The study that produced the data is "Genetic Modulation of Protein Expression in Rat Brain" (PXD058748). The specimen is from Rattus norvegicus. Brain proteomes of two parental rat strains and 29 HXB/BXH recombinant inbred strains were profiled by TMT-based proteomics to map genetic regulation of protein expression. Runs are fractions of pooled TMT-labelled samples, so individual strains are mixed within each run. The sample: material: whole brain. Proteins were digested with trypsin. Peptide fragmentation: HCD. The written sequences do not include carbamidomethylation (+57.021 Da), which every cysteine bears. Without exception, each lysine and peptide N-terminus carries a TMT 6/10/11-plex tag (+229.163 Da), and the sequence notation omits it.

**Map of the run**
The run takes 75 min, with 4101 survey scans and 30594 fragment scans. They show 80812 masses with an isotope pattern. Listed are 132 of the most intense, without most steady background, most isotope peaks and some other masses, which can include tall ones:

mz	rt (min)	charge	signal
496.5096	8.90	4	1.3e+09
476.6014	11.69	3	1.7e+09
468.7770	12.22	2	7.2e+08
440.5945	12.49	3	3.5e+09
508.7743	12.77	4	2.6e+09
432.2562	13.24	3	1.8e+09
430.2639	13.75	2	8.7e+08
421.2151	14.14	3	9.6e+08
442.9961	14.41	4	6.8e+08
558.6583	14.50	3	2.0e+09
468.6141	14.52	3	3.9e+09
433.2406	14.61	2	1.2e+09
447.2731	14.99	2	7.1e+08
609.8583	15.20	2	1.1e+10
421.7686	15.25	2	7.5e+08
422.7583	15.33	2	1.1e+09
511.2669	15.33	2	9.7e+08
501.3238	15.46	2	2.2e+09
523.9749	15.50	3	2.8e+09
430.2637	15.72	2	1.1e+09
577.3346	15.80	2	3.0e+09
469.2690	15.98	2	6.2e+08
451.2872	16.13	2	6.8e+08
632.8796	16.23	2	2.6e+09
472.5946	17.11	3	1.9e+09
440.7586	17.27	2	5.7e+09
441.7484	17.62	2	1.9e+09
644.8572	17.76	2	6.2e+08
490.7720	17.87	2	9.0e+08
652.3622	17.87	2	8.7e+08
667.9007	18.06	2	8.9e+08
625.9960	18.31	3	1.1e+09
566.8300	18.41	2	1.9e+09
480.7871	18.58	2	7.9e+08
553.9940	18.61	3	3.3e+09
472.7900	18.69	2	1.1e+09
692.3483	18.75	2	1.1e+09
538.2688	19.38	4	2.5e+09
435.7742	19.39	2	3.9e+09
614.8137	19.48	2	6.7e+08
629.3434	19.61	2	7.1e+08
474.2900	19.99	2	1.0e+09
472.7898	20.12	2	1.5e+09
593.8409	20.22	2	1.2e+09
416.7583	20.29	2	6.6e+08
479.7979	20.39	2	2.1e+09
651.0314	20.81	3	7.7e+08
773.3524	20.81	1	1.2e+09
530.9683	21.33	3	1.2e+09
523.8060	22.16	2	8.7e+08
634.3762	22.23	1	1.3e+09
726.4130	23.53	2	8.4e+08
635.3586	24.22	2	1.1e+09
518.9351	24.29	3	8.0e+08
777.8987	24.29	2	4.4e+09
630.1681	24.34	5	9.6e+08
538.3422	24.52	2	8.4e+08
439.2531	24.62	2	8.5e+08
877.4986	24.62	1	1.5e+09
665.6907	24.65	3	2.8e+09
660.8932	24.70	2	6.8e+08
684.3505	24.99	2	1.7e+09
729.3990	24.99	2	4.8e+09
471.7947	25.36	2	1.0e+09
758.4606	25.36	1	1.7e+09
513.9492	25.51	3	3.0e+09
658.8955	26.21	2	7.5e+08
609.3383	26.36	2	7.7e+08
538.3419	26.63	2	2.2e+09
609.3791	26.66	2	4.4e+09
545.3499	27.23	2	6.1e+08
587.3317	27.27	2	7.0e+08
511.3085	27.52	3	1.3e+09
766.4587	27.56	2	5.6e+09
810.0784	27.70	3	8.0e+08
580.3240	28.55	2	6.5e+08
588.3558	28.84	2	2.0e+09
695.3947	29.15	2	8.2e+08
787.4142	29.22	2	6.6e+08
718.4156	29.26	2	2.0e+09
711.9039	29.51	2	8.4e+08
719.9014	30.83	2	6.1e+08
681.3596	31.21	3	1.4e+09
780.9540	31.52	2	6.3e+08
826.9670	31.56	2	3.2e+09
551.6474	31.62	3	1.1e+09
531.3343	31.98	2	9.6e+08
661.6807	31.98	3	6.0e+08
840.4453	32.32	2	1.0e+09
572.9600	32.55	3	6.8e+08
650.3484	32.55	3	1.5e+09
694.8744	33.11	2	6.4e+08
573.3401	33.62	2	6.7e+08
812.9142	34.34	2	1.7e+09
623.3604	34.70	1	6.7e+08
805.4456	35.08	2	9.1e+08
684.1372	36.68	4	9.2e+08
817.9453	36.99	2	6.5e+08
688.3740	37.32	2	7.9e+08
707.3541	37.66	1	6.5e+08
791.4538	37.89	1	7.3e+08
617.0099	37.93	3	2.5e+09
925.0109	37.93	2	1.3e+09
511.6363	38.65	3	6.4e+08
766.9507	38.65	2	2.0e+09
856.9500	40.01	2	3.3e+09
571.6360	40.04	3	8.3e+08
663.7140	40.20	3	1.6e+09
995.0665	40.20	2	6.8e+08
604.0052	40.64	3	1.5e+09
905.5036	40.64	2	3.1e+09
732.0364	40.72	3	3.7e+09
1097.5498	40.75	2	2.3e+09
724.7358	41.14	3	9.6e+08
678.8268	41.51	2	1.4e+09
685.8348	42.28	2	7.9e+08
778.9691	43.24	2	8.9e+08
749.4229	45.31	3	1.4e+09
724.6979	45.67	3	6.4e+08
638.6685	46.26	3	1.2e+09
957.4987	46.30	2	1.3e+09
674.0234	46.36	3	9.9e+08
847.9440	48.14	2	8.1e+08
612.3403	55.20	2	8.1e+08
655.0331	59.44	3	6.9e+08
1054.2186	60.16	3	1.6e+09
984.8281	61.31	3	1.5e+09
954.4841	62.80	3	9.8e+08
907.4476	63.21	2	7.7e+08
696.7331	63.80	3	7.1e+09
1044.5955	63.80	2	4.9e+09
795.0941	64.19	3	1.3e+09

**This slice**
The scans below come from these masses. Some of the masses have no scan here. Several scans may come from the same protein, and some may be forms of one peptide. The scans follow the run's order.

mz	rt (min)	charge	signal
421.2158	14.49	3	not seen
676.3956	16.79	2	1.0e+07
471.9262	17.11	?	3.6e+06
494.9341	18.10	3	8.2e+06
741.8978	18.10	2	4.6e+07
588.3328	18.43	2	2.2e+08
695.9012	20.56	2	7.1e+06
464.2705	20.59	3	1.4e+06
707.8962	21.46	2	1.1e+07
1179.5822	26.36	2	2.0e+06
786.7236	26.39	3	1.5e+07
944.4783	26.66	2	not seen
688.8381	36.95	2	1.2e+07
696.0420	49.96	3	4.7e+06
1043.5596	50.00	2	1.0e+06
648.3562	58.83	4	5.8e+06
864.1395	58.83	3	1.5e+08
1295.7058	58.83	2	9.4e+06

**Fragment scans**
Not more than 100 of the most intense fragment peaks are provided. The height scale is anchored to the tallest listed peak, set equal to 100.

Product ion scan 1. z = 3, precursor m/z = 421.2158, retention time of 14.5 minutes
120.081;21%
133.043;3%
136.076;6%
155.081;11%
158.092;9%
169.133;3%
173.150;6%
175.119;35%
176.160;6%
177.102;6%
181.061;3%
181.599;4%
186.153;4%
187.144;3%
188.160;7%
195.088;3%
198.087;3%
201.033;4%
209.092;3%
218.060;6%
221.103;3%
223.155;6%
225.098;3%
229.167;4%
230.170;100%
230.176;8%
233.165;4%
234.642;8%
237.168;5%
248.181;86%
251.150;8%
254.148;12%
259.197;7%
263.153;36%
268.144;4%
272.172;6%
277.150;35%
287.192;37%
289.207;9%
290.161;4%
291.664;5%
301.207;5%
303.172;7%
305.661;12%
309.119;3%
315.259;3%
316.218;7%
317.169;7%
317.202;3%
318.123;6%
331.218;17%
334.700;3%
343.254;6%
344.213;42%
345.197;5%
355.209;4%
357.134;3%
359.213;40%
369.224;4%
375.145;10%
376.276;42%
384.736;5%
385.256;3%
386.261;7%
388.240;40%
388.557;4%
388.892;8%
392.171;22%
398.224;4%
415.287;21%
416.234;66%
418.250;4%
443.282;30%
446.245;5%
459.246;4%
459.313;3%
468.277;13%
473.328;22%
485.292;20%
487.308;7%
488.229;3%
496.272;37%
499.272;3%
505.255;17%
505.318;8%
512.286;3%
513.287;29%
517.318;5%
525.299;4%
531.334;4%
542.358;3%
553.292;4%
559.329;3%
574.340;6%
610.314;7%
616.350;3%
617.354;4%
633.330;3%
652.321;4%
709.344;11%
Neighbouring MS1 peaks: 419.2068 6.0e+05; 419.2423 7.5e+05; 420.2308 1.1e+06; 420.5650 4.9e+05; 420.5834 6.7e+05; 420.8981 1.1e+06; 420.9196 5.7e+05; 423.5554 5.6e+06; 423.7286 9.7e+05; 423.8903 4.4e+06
Ranked matches: {"GEHGFIGCR": "99%"}
Fragment annotation:
tag ion 230.170
b2+ 416.234
a2+ 388.240
b1+ 287.192
b3++ 277.150
y1+ 175.119
y3+ 392.171
Imm-F 120.081
y4+ 505.255
b4++ 305.661
y6+ 709.344
y3-NH3+ 375.145
y1-NH3+ 158.092
a1+ 259.197
b4+ 610.314
y2-NH3+ 318.123
y5+ 652.321
b2-H2O+ 398.224
b3+ 553.292
a3+ 525.299
b3-H2O++ 268.144
Imm-C(cam) 133.043
y8++ 488.229

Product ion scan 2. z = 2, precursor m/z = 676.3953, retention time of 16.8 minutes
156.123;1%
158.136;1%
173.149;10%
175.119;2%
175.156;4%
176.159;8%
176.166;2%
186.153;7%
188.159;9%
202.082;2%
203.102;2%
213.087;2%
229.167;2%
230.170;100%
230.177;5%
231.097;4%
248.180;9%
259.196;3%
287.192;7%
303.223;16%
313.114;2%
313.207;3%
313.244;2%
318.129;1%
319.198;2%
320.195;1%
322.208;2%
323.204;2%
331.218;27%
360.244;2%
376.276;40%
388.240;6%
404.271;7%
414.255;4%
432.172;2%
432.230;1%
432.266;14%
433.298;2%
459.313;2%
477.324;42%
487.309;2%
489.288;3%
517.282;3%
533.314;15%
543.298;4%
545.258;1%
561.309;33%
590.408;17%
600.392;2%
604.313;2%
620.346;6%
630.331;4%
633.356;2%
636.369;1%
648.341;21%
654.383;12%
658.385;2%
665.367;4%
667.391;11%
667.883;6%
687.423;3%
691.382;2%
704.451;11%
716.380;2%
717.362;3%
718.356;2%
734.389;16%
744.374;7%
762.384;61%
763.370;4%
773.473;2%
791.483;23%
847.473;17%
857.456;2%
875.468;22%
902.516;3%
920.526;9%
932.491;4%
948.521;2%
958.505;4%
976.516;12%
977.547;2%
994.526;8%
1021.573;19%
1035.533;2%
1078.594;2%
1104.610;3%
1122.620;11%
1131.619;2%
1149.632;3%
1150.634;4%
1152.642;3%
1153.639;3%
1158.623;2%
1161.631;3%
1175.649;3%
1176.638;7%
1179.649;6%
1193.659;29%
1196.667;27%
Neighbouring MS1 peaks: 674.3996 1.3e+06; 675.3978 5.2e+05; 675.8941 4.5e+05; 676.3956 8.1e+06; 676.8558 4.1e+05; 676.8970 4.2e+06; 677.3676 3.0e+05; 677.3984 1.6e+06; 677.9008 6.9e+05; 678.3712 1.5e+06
Ranked matches: {"TTESNITK": "99%"}
Fragment annotation:
tag ion 230.170
b5+ 762.384
y2+ 477.324
y1+ 376.276
b3+ 561.309
b1+ 331.218
y5+ 791.483
b6+ 875.468
b4+ 648.341
y7+ 1021.573
y3+ 590.408
a6+ 847.473
a1+ 303.223
a5+ 734.389
a3+ 533.314
b2+ 432.266
b7+ 976.516
parent-H2O++ 667.391
y4+ 704.451
y6+ 920.526
b5-H2O+ 744.374
a2+ 404.271
parent-NH3++ 667.883
a4+ 620.346
b4-H2O+ 630.331
b7-H2O+ 958.505
b2-H2O+ 414.255
b3-H2O+ 543.298
int(TE) 231.097
y6-H2O+ 902.516
y4-NH3+ 687.423
a7+ 948.521
int(SN) 202.082
int(TE-CO) 203.102
y5-H2O+ 773.473
b6-H2O+ 857.456
y2-H2O+ 459.313
int(TESN) 432.172
int(TE-H2O) 213.087
int(TES) 318.129

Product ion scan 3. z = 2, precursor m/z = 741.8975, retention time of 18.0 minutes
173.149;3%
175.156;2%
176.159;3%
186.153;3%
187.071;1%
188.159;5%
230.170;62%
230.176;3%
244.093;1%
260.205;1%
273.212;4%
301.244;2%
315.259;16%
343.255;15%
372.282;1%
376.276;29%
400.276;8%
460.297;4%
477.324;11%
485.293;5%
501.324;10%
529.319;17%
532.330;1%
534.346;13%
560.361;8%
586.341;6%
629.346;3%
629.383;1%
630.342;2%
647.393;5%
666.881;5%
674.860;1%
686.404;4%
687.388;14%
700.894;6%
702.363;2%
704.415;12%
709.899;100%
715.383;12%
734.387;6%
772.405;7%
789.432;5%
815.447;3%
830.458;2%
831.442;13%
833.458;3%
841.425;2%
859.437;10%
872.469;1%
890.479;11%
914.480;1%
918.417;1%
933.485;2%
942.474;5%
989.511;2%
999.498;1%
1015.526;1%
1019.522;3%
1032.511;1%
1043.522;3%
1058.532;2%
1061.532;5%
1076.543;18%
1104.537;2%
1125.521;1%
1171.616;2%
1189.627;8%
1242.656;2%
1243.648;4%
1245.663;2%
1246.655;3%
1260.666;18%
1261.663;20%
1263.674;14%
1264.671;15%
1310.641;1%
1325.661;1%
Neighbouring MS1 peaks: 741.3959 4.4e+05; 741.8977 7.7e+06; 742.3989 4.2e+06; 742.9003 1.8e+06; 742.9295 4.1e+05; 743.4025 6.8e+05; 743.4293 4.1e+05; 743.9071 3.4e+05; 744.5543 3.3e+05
Ranked matches: {"LGEGEGSM[Oxidation]TK": "99%"}
Fragment annotation:
parent-CH4SO++ 709.899
tag ion 230.170
y1+ 376.276
y9-CH4SO+ 1076.543
b3+ 529.319
a1+ 315.259
b1+ 343.255
a5+ 687.388
a7+ 831.442
b5+ 715.383
y5-CH4SO+ 704.415
y7-CH4SO+ 890.479
y2+ 477.324
a3+ 501.324
b7+ 859.437
y3-CH4SO+ 560.361
b2+ 400.276
b6+ 772.405
b4+ 586.341
b8-CH4SO+ 942.474
y4-CH4SO+ 647.393
y2-NH3+ 460.297
y6-CH4SO+ 833.458
b9-CH4SO+ 1043.522
y8-CH4SO+ 1019.522
b7-H2O+ 841.425
int(GEG) 244.093
a2+ 372.282

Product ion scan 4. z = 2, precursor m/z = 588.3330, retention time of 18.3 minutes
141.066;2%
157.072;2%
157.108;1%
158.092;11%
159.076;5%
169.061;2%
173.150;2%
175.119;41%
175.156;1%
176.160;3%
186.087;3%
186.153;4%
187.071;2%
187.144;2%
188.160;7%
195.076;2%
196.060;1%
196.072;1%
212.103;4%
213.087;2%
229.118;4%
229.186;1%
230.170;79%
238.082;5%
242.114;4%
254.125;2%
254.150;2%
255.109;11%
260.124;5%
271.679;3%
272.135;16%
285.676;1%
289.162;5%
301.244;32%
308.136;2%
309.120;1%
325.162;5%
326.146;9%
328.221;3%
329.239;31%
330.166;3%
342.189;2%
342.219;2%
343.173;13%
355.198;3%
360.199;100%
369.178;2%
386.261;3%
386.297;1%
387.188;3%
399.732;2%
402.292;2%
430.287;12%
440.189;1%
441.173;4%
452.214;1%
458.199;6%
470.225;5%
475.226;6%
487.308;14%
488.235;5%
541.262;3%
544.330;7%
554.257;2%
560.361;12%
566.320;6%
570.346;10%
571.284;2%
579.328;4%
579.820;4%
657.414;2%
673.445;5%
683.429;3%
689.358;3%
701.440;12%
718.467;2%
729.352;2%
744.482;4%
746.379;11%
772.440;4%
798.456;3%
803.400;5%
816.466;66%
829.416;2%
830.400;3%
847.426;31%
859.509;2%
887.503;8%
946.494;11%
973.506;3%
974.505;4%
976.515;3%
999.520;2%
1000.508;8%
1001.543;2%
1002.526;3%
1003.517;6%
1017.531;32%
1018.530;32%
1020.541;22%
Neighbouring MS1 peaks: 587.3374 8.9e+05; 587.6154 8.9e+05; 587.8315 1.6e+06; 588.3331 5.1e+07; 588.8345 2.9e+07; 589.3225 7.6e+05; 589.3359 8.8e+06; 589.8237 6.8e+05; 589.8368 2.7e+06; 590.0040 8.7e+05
Ranked matches: {"VTGTLDANR": "99%"}
Fragment annotation:
y3+ 360.199
tag ion 230.170
b6+ 816.466
y1+ 175.119
a1+ 301.244
y8+ 847.426
b1+ 329.239
y2-NH3+ 272.135
b3+ 487.308
y3-NH3+ 343.173
b5+ 701.440
b2+ 430.287
y7+ 746.379
y1-NH3+ 158.092
b4-H2O+ 570.346
b7+ 887.503
y4+ 475.226
y4-NH3+ 458.199
y2+ 289.162
int(TG) 159.076
a5+ 673.445
int(TGT) 260.124
parent-NH3++ 579.820
int(LD) 229.118
parent-H2O++ 579.328
int(TGT-H2O) 242.114
int(TLD) 330.166
y8-NH3+ 830.400
int(AN) 186.087
y6+ 689.358
b6-H2O+ 798.456
int(GTLD) 387.188
b5-H2O+ 683.429
a2+ 402.292
b8+ 1001.543
y8-H2O+ 829.416
y3-H2O+ 342.189
int(TG-H2O) 141.066
int(DA) 187.071
y5-NH3+ 571.284
y7-NH3+ 729.352
a7+ 859.509
y1-H2O+ 157.108

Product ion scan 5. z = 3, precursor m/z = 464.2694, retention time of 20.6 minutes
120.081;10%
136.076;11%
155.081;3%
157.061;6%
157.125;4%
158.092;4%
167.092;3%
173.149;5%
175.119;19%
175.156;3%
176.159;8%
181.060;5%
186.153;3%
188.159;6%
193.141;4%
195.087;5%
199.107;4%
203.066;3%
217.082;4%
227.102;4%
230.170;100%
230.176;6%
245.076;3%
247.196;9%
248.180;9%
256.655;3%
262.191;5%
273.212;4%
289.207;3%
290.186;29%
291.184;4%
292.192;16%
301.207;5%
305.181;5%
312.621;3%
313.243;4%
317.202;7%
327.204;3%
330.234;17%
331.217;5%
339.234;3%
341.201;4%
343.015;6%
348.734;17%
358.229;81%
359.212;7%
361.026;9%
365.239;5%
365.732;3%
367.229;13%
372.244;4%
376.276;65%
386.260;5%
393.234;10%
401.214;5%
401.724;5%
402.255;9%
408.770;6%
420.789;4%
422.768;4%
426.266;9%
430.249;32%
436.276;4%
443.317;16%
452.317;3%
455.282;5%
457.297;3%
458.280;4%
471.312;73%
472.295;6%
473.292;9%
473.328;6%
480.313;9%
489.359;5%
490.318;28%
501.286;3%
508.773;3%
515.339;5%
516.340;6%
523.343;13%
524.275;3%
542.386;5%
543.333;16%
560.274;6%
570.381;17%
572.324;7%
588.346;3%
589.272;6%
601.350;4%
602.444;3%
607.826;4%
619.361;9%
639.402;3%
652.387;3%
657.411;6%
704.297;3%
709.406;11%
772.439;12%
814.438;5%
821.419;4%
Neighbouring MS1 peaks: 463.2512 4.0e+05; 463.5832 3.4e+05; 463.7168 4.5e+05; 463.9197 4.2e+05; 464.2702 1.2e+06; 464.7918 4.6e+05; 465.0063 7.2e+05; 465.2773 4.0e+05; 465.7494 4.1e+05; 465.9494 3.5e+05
Ranked matches: {"QLVSDENK": "99%"}
Fragment annotation:
tag ion 230.170
b1+ 358.229
b2+ 471.312
y1+ 376.276
y2+ 490.318
b3+ 570.381
a1+ 330.234
a2+ 443.317
b5+ 772.439
y3+ 619.361
y2-NH3+ 473.292
b4+ 657.411
a3+ 542.386
y3-H2O+ 601.350
y5+ 821.419
y7-NH3++ 508.773
b4-H2O+ 639.402

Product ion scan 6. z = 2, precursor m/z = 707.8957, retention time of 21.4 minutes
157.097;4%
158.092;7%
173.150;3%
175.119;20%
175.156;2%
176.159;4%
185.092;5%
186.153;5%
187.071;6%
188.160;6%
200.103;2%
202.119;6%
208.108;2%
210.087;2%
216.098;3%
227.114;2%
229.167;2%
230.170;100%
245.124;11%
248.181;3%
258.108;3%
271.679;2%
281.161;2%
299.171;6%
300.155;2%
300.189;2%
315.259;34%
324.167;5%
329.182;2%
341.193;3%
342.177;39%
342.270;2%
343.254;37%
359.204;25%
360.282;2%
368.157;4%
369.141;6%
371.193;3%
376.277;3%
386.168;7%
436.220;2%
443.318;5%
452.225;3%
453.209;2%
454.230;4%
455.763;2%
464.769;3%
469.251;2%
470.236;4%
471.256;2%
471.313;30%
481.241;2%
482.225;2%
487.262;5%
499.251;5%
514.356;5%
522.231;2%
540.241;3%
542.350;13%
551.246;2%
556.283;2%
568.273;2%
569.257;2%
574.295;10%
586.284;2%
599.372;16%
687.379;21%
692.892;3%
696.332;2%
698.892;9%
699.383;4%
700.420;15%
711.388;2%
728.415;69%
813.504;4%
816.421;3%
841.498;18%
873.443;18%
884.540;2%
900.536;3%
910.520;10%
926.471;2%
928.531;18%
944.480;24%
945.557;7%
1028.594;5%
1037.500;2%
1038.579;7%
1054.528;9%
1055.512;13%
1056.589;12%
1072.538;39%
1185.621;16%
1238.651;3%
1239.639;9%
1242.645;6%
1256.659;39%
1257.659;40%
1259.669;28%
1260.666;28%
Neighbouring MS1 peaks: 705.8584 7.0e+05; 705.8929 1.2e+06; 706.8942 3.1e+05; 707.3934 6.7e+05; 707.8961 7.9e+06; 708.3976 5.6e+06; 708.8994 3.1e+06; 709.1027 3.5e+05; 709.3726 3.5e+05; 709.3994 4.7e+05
Ranked matches: {"IQAGEISQPSR": "99%"}
Fragment annotation:
tag ion 230.170
b5+ 728.415
y3-NH3+ 342.177
y10+ 1072.538
b1+ 343.254
a1+ 315.259
b2+ 471.313
y3+ 359.204
y9+ 944.480
y6+ 687.379
y1+ 175.119
b6+ 841.498
y8+ 873.443
b7+ 928.531
b4+ 599.372
a5+ 700.420
b3+ 542.350
y10-NH3+ 1055.512
b8+ 1056.589
y2-NH3+ 245.124
y5+ 574.295
b7-H2O+ 910.520
y10-H2O+ 1054.528
parent-H2O++ 698.892
y1-NH3+ 158.092
b8-H2O+ 1038.579
int(QAGE) 386.168
int(GE) 187.071
int(PS) 185.092
y4+ 487.262
a2+ 443.318
a8+ 1028.594
a3+ 514.356
int(PS-CO) 157.097
parent-NH3++ 699.383
y4-NH3+ 470.236
a6+ 813.504
y7+ 816.421
int(AGE) 258.108
int(SQ) 216.098
a7+ 900.536
int(AGEI) 371.193
y3-H2O+ 341.193
y5-H2O+ 556.283
int(GEI) 300.155
y4-H2O+ 469.251
int(QA) 200.103
b5-NH3+ 711.388
y9-H2O+ 926.471
int(ISQ) 329.182

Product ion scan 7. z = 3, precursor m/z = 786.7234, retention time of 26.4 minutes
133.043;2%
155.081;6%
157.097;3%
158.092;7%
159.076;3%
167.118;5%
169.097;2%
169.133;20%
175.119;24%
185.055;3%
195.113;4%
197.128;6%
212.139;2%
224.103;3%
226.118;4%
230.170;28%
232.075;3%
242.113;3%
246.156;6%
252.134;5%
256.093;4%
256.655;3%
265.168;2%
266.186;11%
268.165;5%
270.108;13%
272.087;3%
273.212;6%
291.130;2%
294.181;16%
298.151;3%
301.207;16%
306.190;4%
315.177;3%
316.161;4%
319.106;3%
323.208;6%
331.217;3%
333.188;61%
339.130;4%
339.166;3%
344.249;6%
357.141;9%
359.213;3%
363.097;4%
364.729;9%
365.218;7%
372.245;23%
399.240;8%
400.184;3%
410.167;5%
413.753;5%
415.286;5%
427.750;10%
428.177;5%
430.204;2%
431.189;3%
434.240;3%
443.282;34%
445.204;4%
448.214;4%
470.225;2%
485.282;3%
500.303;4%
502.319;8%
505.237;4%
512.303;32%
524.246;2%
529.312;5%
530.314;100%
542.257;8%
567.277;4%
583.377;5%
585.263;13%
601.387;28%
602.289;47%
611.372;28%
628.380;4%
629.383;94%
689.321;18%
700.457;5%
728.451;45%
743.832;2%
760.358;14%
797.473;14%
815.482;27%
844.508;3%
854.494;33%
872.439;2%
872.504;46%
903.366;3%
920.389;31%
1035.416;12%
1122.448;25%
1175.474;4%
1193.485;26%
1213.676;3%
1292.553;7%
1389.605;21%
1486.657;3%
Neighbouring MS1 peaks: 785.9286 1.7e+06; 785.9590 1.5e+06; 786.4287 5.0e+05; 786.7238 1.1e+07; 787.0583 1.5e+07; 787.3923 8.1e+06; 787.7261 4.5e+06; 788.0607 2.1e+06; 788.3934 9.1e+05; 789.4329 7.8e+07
Ranked matches: {"AAASVVSGPPVASDCASPGDSAR": "99%"}
Fragment annotation:
b4+ 530.314
b5+ 629.383
y3+ 333.188
y6+ 602.289
b8+ 872.504
b6+ 728.451
b3+ 443.282
b8-H2O+ 854.494
b4-H2O+ 512.303
y9+ 920.389
a5+ 601.387
b5-H2O+ 611.372
tag ion 230.170
b7+ 815.482
y12+ 1193.485
y11+ 1122.448
y1+ 175.119
b2+ 372.245
y14+ 1389.605
int(PV-CO) 169.133
y7+ 689.321
int(PPV) 294.181
b1+ 301.207
b7-H2O+ 797.473
y8+ 760.358
int(PGD) 270.108
y6-NH3+ 585.263
y10+ 1035.416
int(SPGD) 357.141
a4+ 502.319
y1-NH3+ 158.092
int(PPVA) 365.218
y13+ 1292.553
a2+ 344.249
int(GP) 155.081
y2+ 246.156
a1+ 273.212
int(PV) 197.128
a3+ 415.286
int(PP-CO) 167.118
int(GPP) 252.134
int(PGDSA) 428.177
int(PVA) 268.165
a6+ 700.457
y4+ 448.214
int(SDC) 363.097
int(PP) 195.113
y12-H2O+ 1175.474
y5+ 505.237
int(PPVASD) 567.277
y3-NH3+ 316.161
int(SGP-H2O) 224.103
int(CAS) 319.106
int(SGPP) 339.166
a8+ 844.508
int(SGP) 242.113
y3-H2O+ 315.177
y15+ 1486.657
int(AS) 159.076
int(CA) 232.075
y9-NH3+ 903.366
y4-NH3+ 431.189
Imm-C(cam) 133.043
y4-H2O+ 430.204
int(PVASD) 470.225
y15++ 743.832

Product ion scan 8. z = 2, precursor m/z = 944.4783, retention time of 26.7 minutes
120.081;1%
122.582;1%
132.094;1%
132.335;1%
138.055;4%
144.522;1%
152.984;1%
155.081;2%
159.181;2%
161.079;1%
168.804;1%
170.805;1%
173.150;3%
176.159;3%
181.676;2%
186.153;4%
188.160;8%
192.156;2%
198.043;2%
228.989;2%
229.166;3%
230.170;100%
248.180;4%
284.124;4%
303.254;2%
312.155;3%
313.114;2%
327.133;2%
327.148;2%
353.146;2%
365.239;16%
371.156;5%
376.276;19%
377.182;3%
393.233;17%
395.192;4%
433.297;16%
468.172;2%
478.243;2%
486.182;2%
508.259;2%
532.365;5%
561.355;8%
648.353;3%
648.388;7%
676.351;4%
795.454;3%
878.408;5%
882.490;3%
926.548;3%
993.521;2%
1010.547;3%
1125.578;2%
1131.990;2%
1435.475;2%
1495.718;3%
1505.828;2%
Ranked matches: {"YPGESDQSFSGQK": "98%"}
Fragment annotation:
tag ion 230.170
y1+ 376.276
b1+ 393.233
a1+ 365.239
y3+ 561.355
y4+ 648.388
int(PGES) 371.156
b6+ 878.408
int(PGE) 284.124
b4+ 676.351
y7+ 1010.547
y5+ 795.454
y6+ 882.490
y12+ 1495.718
a4+ 648.353
int(PGESD) 486.182
y8+ 1125.578
y7-NH3+ 993.521
Imm-F 120.081

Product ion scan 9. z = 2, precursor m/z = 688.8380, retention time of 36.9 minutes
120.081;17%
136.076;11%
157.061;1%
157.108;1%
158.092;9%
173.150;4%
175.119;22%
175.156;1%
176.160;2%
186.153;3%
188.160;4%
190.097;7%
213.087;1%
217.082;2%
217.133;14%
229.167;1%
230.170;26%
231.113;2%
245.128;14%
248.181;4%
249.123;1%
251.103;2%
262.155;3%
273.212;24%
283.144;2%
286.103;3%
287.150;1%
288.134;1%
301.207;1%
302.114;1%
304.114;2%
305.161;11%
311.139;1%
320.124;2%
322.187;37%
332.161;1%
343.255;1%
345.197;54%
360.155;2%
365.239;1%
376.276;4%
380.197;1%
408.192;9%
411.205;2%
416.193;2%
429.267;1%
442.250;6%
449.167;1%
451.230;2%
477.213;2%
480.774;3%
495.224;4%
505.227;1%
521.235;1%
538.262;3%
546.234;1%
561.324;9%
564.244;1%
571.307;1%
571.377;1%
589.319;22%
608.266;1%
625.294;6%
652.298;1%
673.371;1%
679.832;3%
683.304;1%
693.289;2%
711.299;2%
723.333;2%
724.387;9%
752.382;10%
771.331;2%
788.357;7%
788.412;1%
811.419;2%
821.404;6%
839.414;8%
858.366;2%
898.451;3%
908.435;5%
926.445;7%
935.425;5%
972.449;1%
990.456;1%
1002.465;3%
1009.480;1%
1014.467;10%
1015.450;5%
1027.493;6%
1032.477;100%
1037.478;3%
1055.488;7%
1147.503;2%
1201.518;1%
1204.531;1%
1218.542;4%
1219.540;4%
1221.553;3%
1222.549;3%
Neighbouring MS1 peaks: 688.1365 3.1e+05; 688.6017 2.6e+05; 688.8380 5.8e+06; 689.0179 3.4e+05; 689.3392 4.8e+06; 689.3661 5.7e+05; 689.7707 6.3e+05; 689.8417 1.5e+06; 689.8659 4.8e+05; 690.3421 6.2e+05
Ranked matches: {"DPFYSSEFR": "99%"}
Fragment annotation:
y8+ 1032.477
b1+ 345.197
y2+ 322.187
tag ion 230.170
b3+ 589.319
y1+ 175.119
Imm-F 120.081
int(PF-CO) 217.133
int(PF) 245.128
Imm-Y 136.076
y2-NH3+ 305.161
y8-H2O+ 1014.467
b4+ 752.382
y1-NH3+ 158.092
a3+ 561.324
a4+ 724.387
int(PFY) 408.192
b5+ 839.414
b7+ 1055.488
y6+ 788.357
b6+ 926.445
b2+ 442.250
a7+ 1027.493
b5-H2O+ 821.404
y5+ 625.294
b6-H2O+ 908.435
y7+ 935.425
y8-NH3+ 1015.450
int(PFYS) 495.224
parent-H2O++ 679.832
y4+ 538.262
a6+ 898.451
int(SSE-H2O) 286.103
b7-H2O+ 1037.478
a5+ 811.419
int(PFYSSE) 711.299
int(SE) 217.082
y6-NH3+ 771.331
int(FY-CO) 283.144
int(SSE) 304.114
y3+ 451.230
int(YS) 251.103
int(FY) 311.139
y1-H2O+ 157.108
b3-H2O+ 571.307
y5-NH3+ 608.266
y4-NH3+ 521.235

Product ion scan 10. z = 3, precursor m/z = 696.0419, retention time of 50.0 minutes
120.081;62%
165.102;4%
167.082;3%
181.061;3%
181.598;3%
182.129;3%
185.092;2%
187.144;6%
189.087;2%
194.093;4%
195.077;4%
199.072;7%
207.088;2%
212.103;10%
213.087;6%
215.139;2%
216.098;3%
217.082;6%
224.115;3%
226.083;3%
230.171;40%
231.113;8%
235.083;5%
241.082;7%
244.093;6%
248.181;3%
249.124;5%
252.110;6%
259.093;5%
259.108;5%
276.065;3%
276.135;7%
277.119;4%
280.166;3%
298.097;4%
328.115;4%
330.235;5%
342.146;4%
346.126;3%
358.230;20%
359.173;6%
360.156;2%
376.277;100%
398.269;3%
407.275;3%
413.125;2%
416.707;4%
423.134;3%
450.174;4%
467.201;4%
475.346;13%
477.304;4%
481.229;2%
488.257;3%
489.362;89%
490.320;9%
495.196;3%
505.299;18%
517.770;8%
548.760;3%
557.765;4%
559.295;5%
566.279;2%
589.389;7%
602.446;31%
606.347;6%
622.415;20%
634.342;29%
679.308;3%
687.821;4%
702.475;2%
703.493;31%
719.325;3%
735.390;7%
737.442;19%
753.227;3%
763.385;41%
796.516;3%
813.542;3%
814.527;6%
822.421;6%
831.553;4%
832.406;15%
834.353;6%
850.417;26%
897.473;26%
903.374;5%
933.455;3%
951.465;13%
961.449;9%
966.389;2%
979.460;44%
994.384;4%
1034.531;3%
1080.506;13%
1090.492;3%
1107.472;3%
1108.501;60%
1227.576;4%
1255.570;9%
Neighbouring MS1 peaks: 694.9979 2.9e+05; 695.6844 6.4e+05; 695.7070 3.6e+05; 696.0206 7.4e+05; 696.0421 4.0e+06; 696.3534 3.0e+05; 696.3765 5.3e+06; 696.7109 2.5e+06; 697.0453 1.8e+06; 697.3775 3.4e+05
Ranked matches: {"QFEESEEFQTLLK": "99%"}
Fragment annotation:
y1+ 376.277
y2+ 489.362
Imm-F 120.081
b7+ 1108.501
b6+ 979.460
b4+ 763.385
tag ion 230.171
y3+ 602.446
y4+ 703.493
b3+ 634.342
b5+ 850.417
b1+ 358.230
b2+ 505.299
b5-H2O+ 832.406
a7+ 1080.506
a6+ 951.465
b8+ 1255.570
b6-H2O+ 961.449
int(FQ) 276.135
a4+ 735.390
int(ES-H2O) 199.072
int(EE-H2O) 241.082
a3+ 606.347
int(TL-CO) 187.144
int(ES) 217.082
y5-NH3+ 814.527
a5+ 822.421
int(EE) 259.093
int(FE-CO) 249.124
a1+ 330.235
int(FE-H2O) 259.108
y5+ 831.553
a8+ 1227.576
int(EES-H2O) 328.115
int(FE) 277.119
a2+ 477.304
b7-H2O+ 1090.492
y5-H2O++ 407.275
y5-H2O+ 813.542
int(EES) 346.126
int(ES-CO) 189.087
int(TL) 215.139
Another precursor seems to contribute: EEACDCLFEIVNK/3 at m/z 695.69, with b2+ 488.257, y2+ 490.320, b3+ 559.295, y3+ 589.389, y4+ 702.475, b4+ 719.325, b5+ 834.353, b6+ 994.384, b7+ 1107.472

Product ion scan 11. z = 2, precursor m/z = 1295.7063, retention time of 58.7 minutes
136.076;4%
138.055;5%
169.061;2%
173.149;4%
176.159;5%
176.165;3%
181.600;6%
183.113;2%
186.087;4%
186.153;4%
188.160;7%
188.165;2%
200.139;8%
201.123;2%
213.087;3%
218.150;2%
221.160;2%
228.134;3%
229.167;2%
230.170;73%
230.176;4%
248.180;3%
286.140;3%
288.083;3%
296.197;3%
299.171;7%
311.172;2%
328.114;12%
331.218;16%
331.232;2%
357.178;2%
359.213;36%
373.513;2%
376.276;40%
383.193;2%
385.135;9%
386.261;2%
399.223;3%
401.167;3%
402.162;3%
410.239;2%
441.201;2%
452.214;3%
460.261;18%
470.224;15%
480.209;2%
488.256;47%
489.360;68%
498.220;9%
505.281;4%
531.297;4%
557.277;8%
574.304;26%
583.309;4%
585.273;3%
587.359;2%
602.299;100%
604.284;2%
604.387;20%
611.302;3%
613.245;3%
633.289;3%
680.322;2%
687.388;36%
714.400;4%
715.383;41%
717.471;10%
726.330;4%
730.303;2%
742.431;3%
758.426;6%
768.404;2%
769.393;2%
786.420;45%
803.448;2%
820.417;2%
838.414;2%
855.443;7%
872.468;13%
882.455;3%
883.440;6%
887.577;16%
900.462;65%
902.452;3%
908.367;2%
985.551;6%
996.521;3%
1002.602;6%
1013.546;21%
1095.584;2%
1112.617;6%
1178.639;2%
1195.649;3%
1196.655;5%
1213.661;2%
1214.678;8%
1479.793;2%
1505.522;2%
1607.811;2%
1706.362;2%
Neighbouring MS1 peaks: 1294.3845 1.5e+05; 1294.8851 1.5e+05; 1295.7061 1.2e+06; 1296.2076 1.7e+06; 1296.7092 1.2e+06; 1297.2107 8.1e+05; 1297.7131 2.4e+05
Ranked matches: {"EENIANIVTYPDDGLIDLK": "99%"}
Fragment annotation:
b3+ 602.299
tag ion 230.170
y2+ 489.360
b6+ 900.462
b2+ 488.256
b5+ 786.420
b4+ 715.383
y1+ 376.276
b1+ 359.213
a4+ 687.388
a3+ 574.304
b7+ 1013.546
y3+ 604.387
a2+ 460.261
a1+ 331.218
y6+ 887.577
a6+ 872.468
int(PDD) 328.114
y4+ 717.471
int(PDDGL) 498.220
int(PDDG) 385.135
y9+ 1214.678
int(NI-CO) 200.139
int(NIA) 299.171
b8+ 1112.617
a7+ 985.551
y7+ 1002.602
a5+ 758.426
b6-NH3+ 883.440
int(AN) 186.087
Imm-Y 136.076
int(DDGL) 401.167
int(DGL) 286.140
int(NI) 228.134
int(DDG) 288.083
b7-NH3+ 996.521
int(PDDGLI) 611.302
int(DGLI) 399.223
int(PD) 213.087
b9-H2O+ 1195.649
b3-NH3+ 585.273
b6-H2O+ 882.455
b8-NH3+ 1095.584
b9+ 1213.661
b5-NH3+ 769.393
int(VT-H2O) 183.113
y3-NH3+ 587.359
b5-H2O+ 768.404
int(ENI) 357.178
int(VT) 201.123

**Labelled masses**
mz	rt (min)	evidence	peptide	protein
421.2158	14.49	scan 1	GEHGFIGCR	Fscn1
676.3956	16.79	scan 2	TTESNITK	Dzip3
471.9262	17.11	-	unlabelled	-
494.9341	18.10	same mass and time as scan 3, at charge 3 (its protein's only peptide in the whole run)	LGEGEGSM[Oxidation]TK	Snx5 (rests on one peptide)
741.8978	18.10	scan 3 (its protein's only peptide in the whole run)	LGEGEGSM[Oxidation]TK	Snx5 (rests on one peptide)
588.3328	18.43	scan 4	VTGTLDANR	Fscn1
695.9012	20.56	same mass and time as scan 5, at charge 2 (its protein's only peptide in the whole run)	QLVSDENK	Mrpl3 (rests on one peptide)
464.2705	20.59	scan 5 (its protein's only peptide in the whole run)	QLVSDENK	Mrpl3 (rests on one peptide)
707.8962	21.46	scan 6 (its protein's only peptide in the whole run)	IQAGEISQPSR	Pym1 (rests on one peptide)
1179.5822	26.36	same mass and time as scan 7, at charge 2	AAASVVSGPPVASDCASPGDSAR	Caskin1
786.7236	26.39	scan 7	AAASVVSGPPVASDCASPGDSAR	Caskin1
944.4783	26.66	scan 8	YPGESDQSFSGQK	Dzip3
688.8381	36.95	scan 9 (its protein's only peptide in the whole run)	DPFYSSEFR	Clmn (rests on one peptide)
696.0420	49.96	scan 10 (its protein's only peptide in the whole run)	QFEESEEFQTLLK	Brinp2 (rests on one peptide)
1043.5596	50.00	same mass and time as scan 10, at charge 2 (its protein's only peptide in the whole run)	QFEESEEFQTLLK	Brinp2 (rests on one peptide)
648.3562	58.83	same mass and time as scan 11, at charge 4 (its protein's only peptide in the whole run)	EENIANIVTYPDDGLIDLK	Atp1b3 (rests on one peptide)
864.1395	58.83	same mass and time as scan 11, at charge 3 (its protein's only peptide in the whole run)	EENIANIVTYPDDGLIDLK	Atp1b3 (rests on one peptide)
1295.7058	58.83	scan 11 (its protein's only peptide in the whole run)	EENIANIVTYPDDGLIDLK	Atp1b3 (rests on one peptide)

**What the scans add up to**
- Scans 1 and 4: 2 peptides of Fascin (Fscn1, P85845). These scans cover residues 390-398 and 400-408 of its 493 residues.
- Scans 2 and 8: 2 peptides of RING-type E3 ubiquitin transferase (Dzip3, D4A1V8). These scans cover residues 242-249 and 301-313 of its 1204 residues.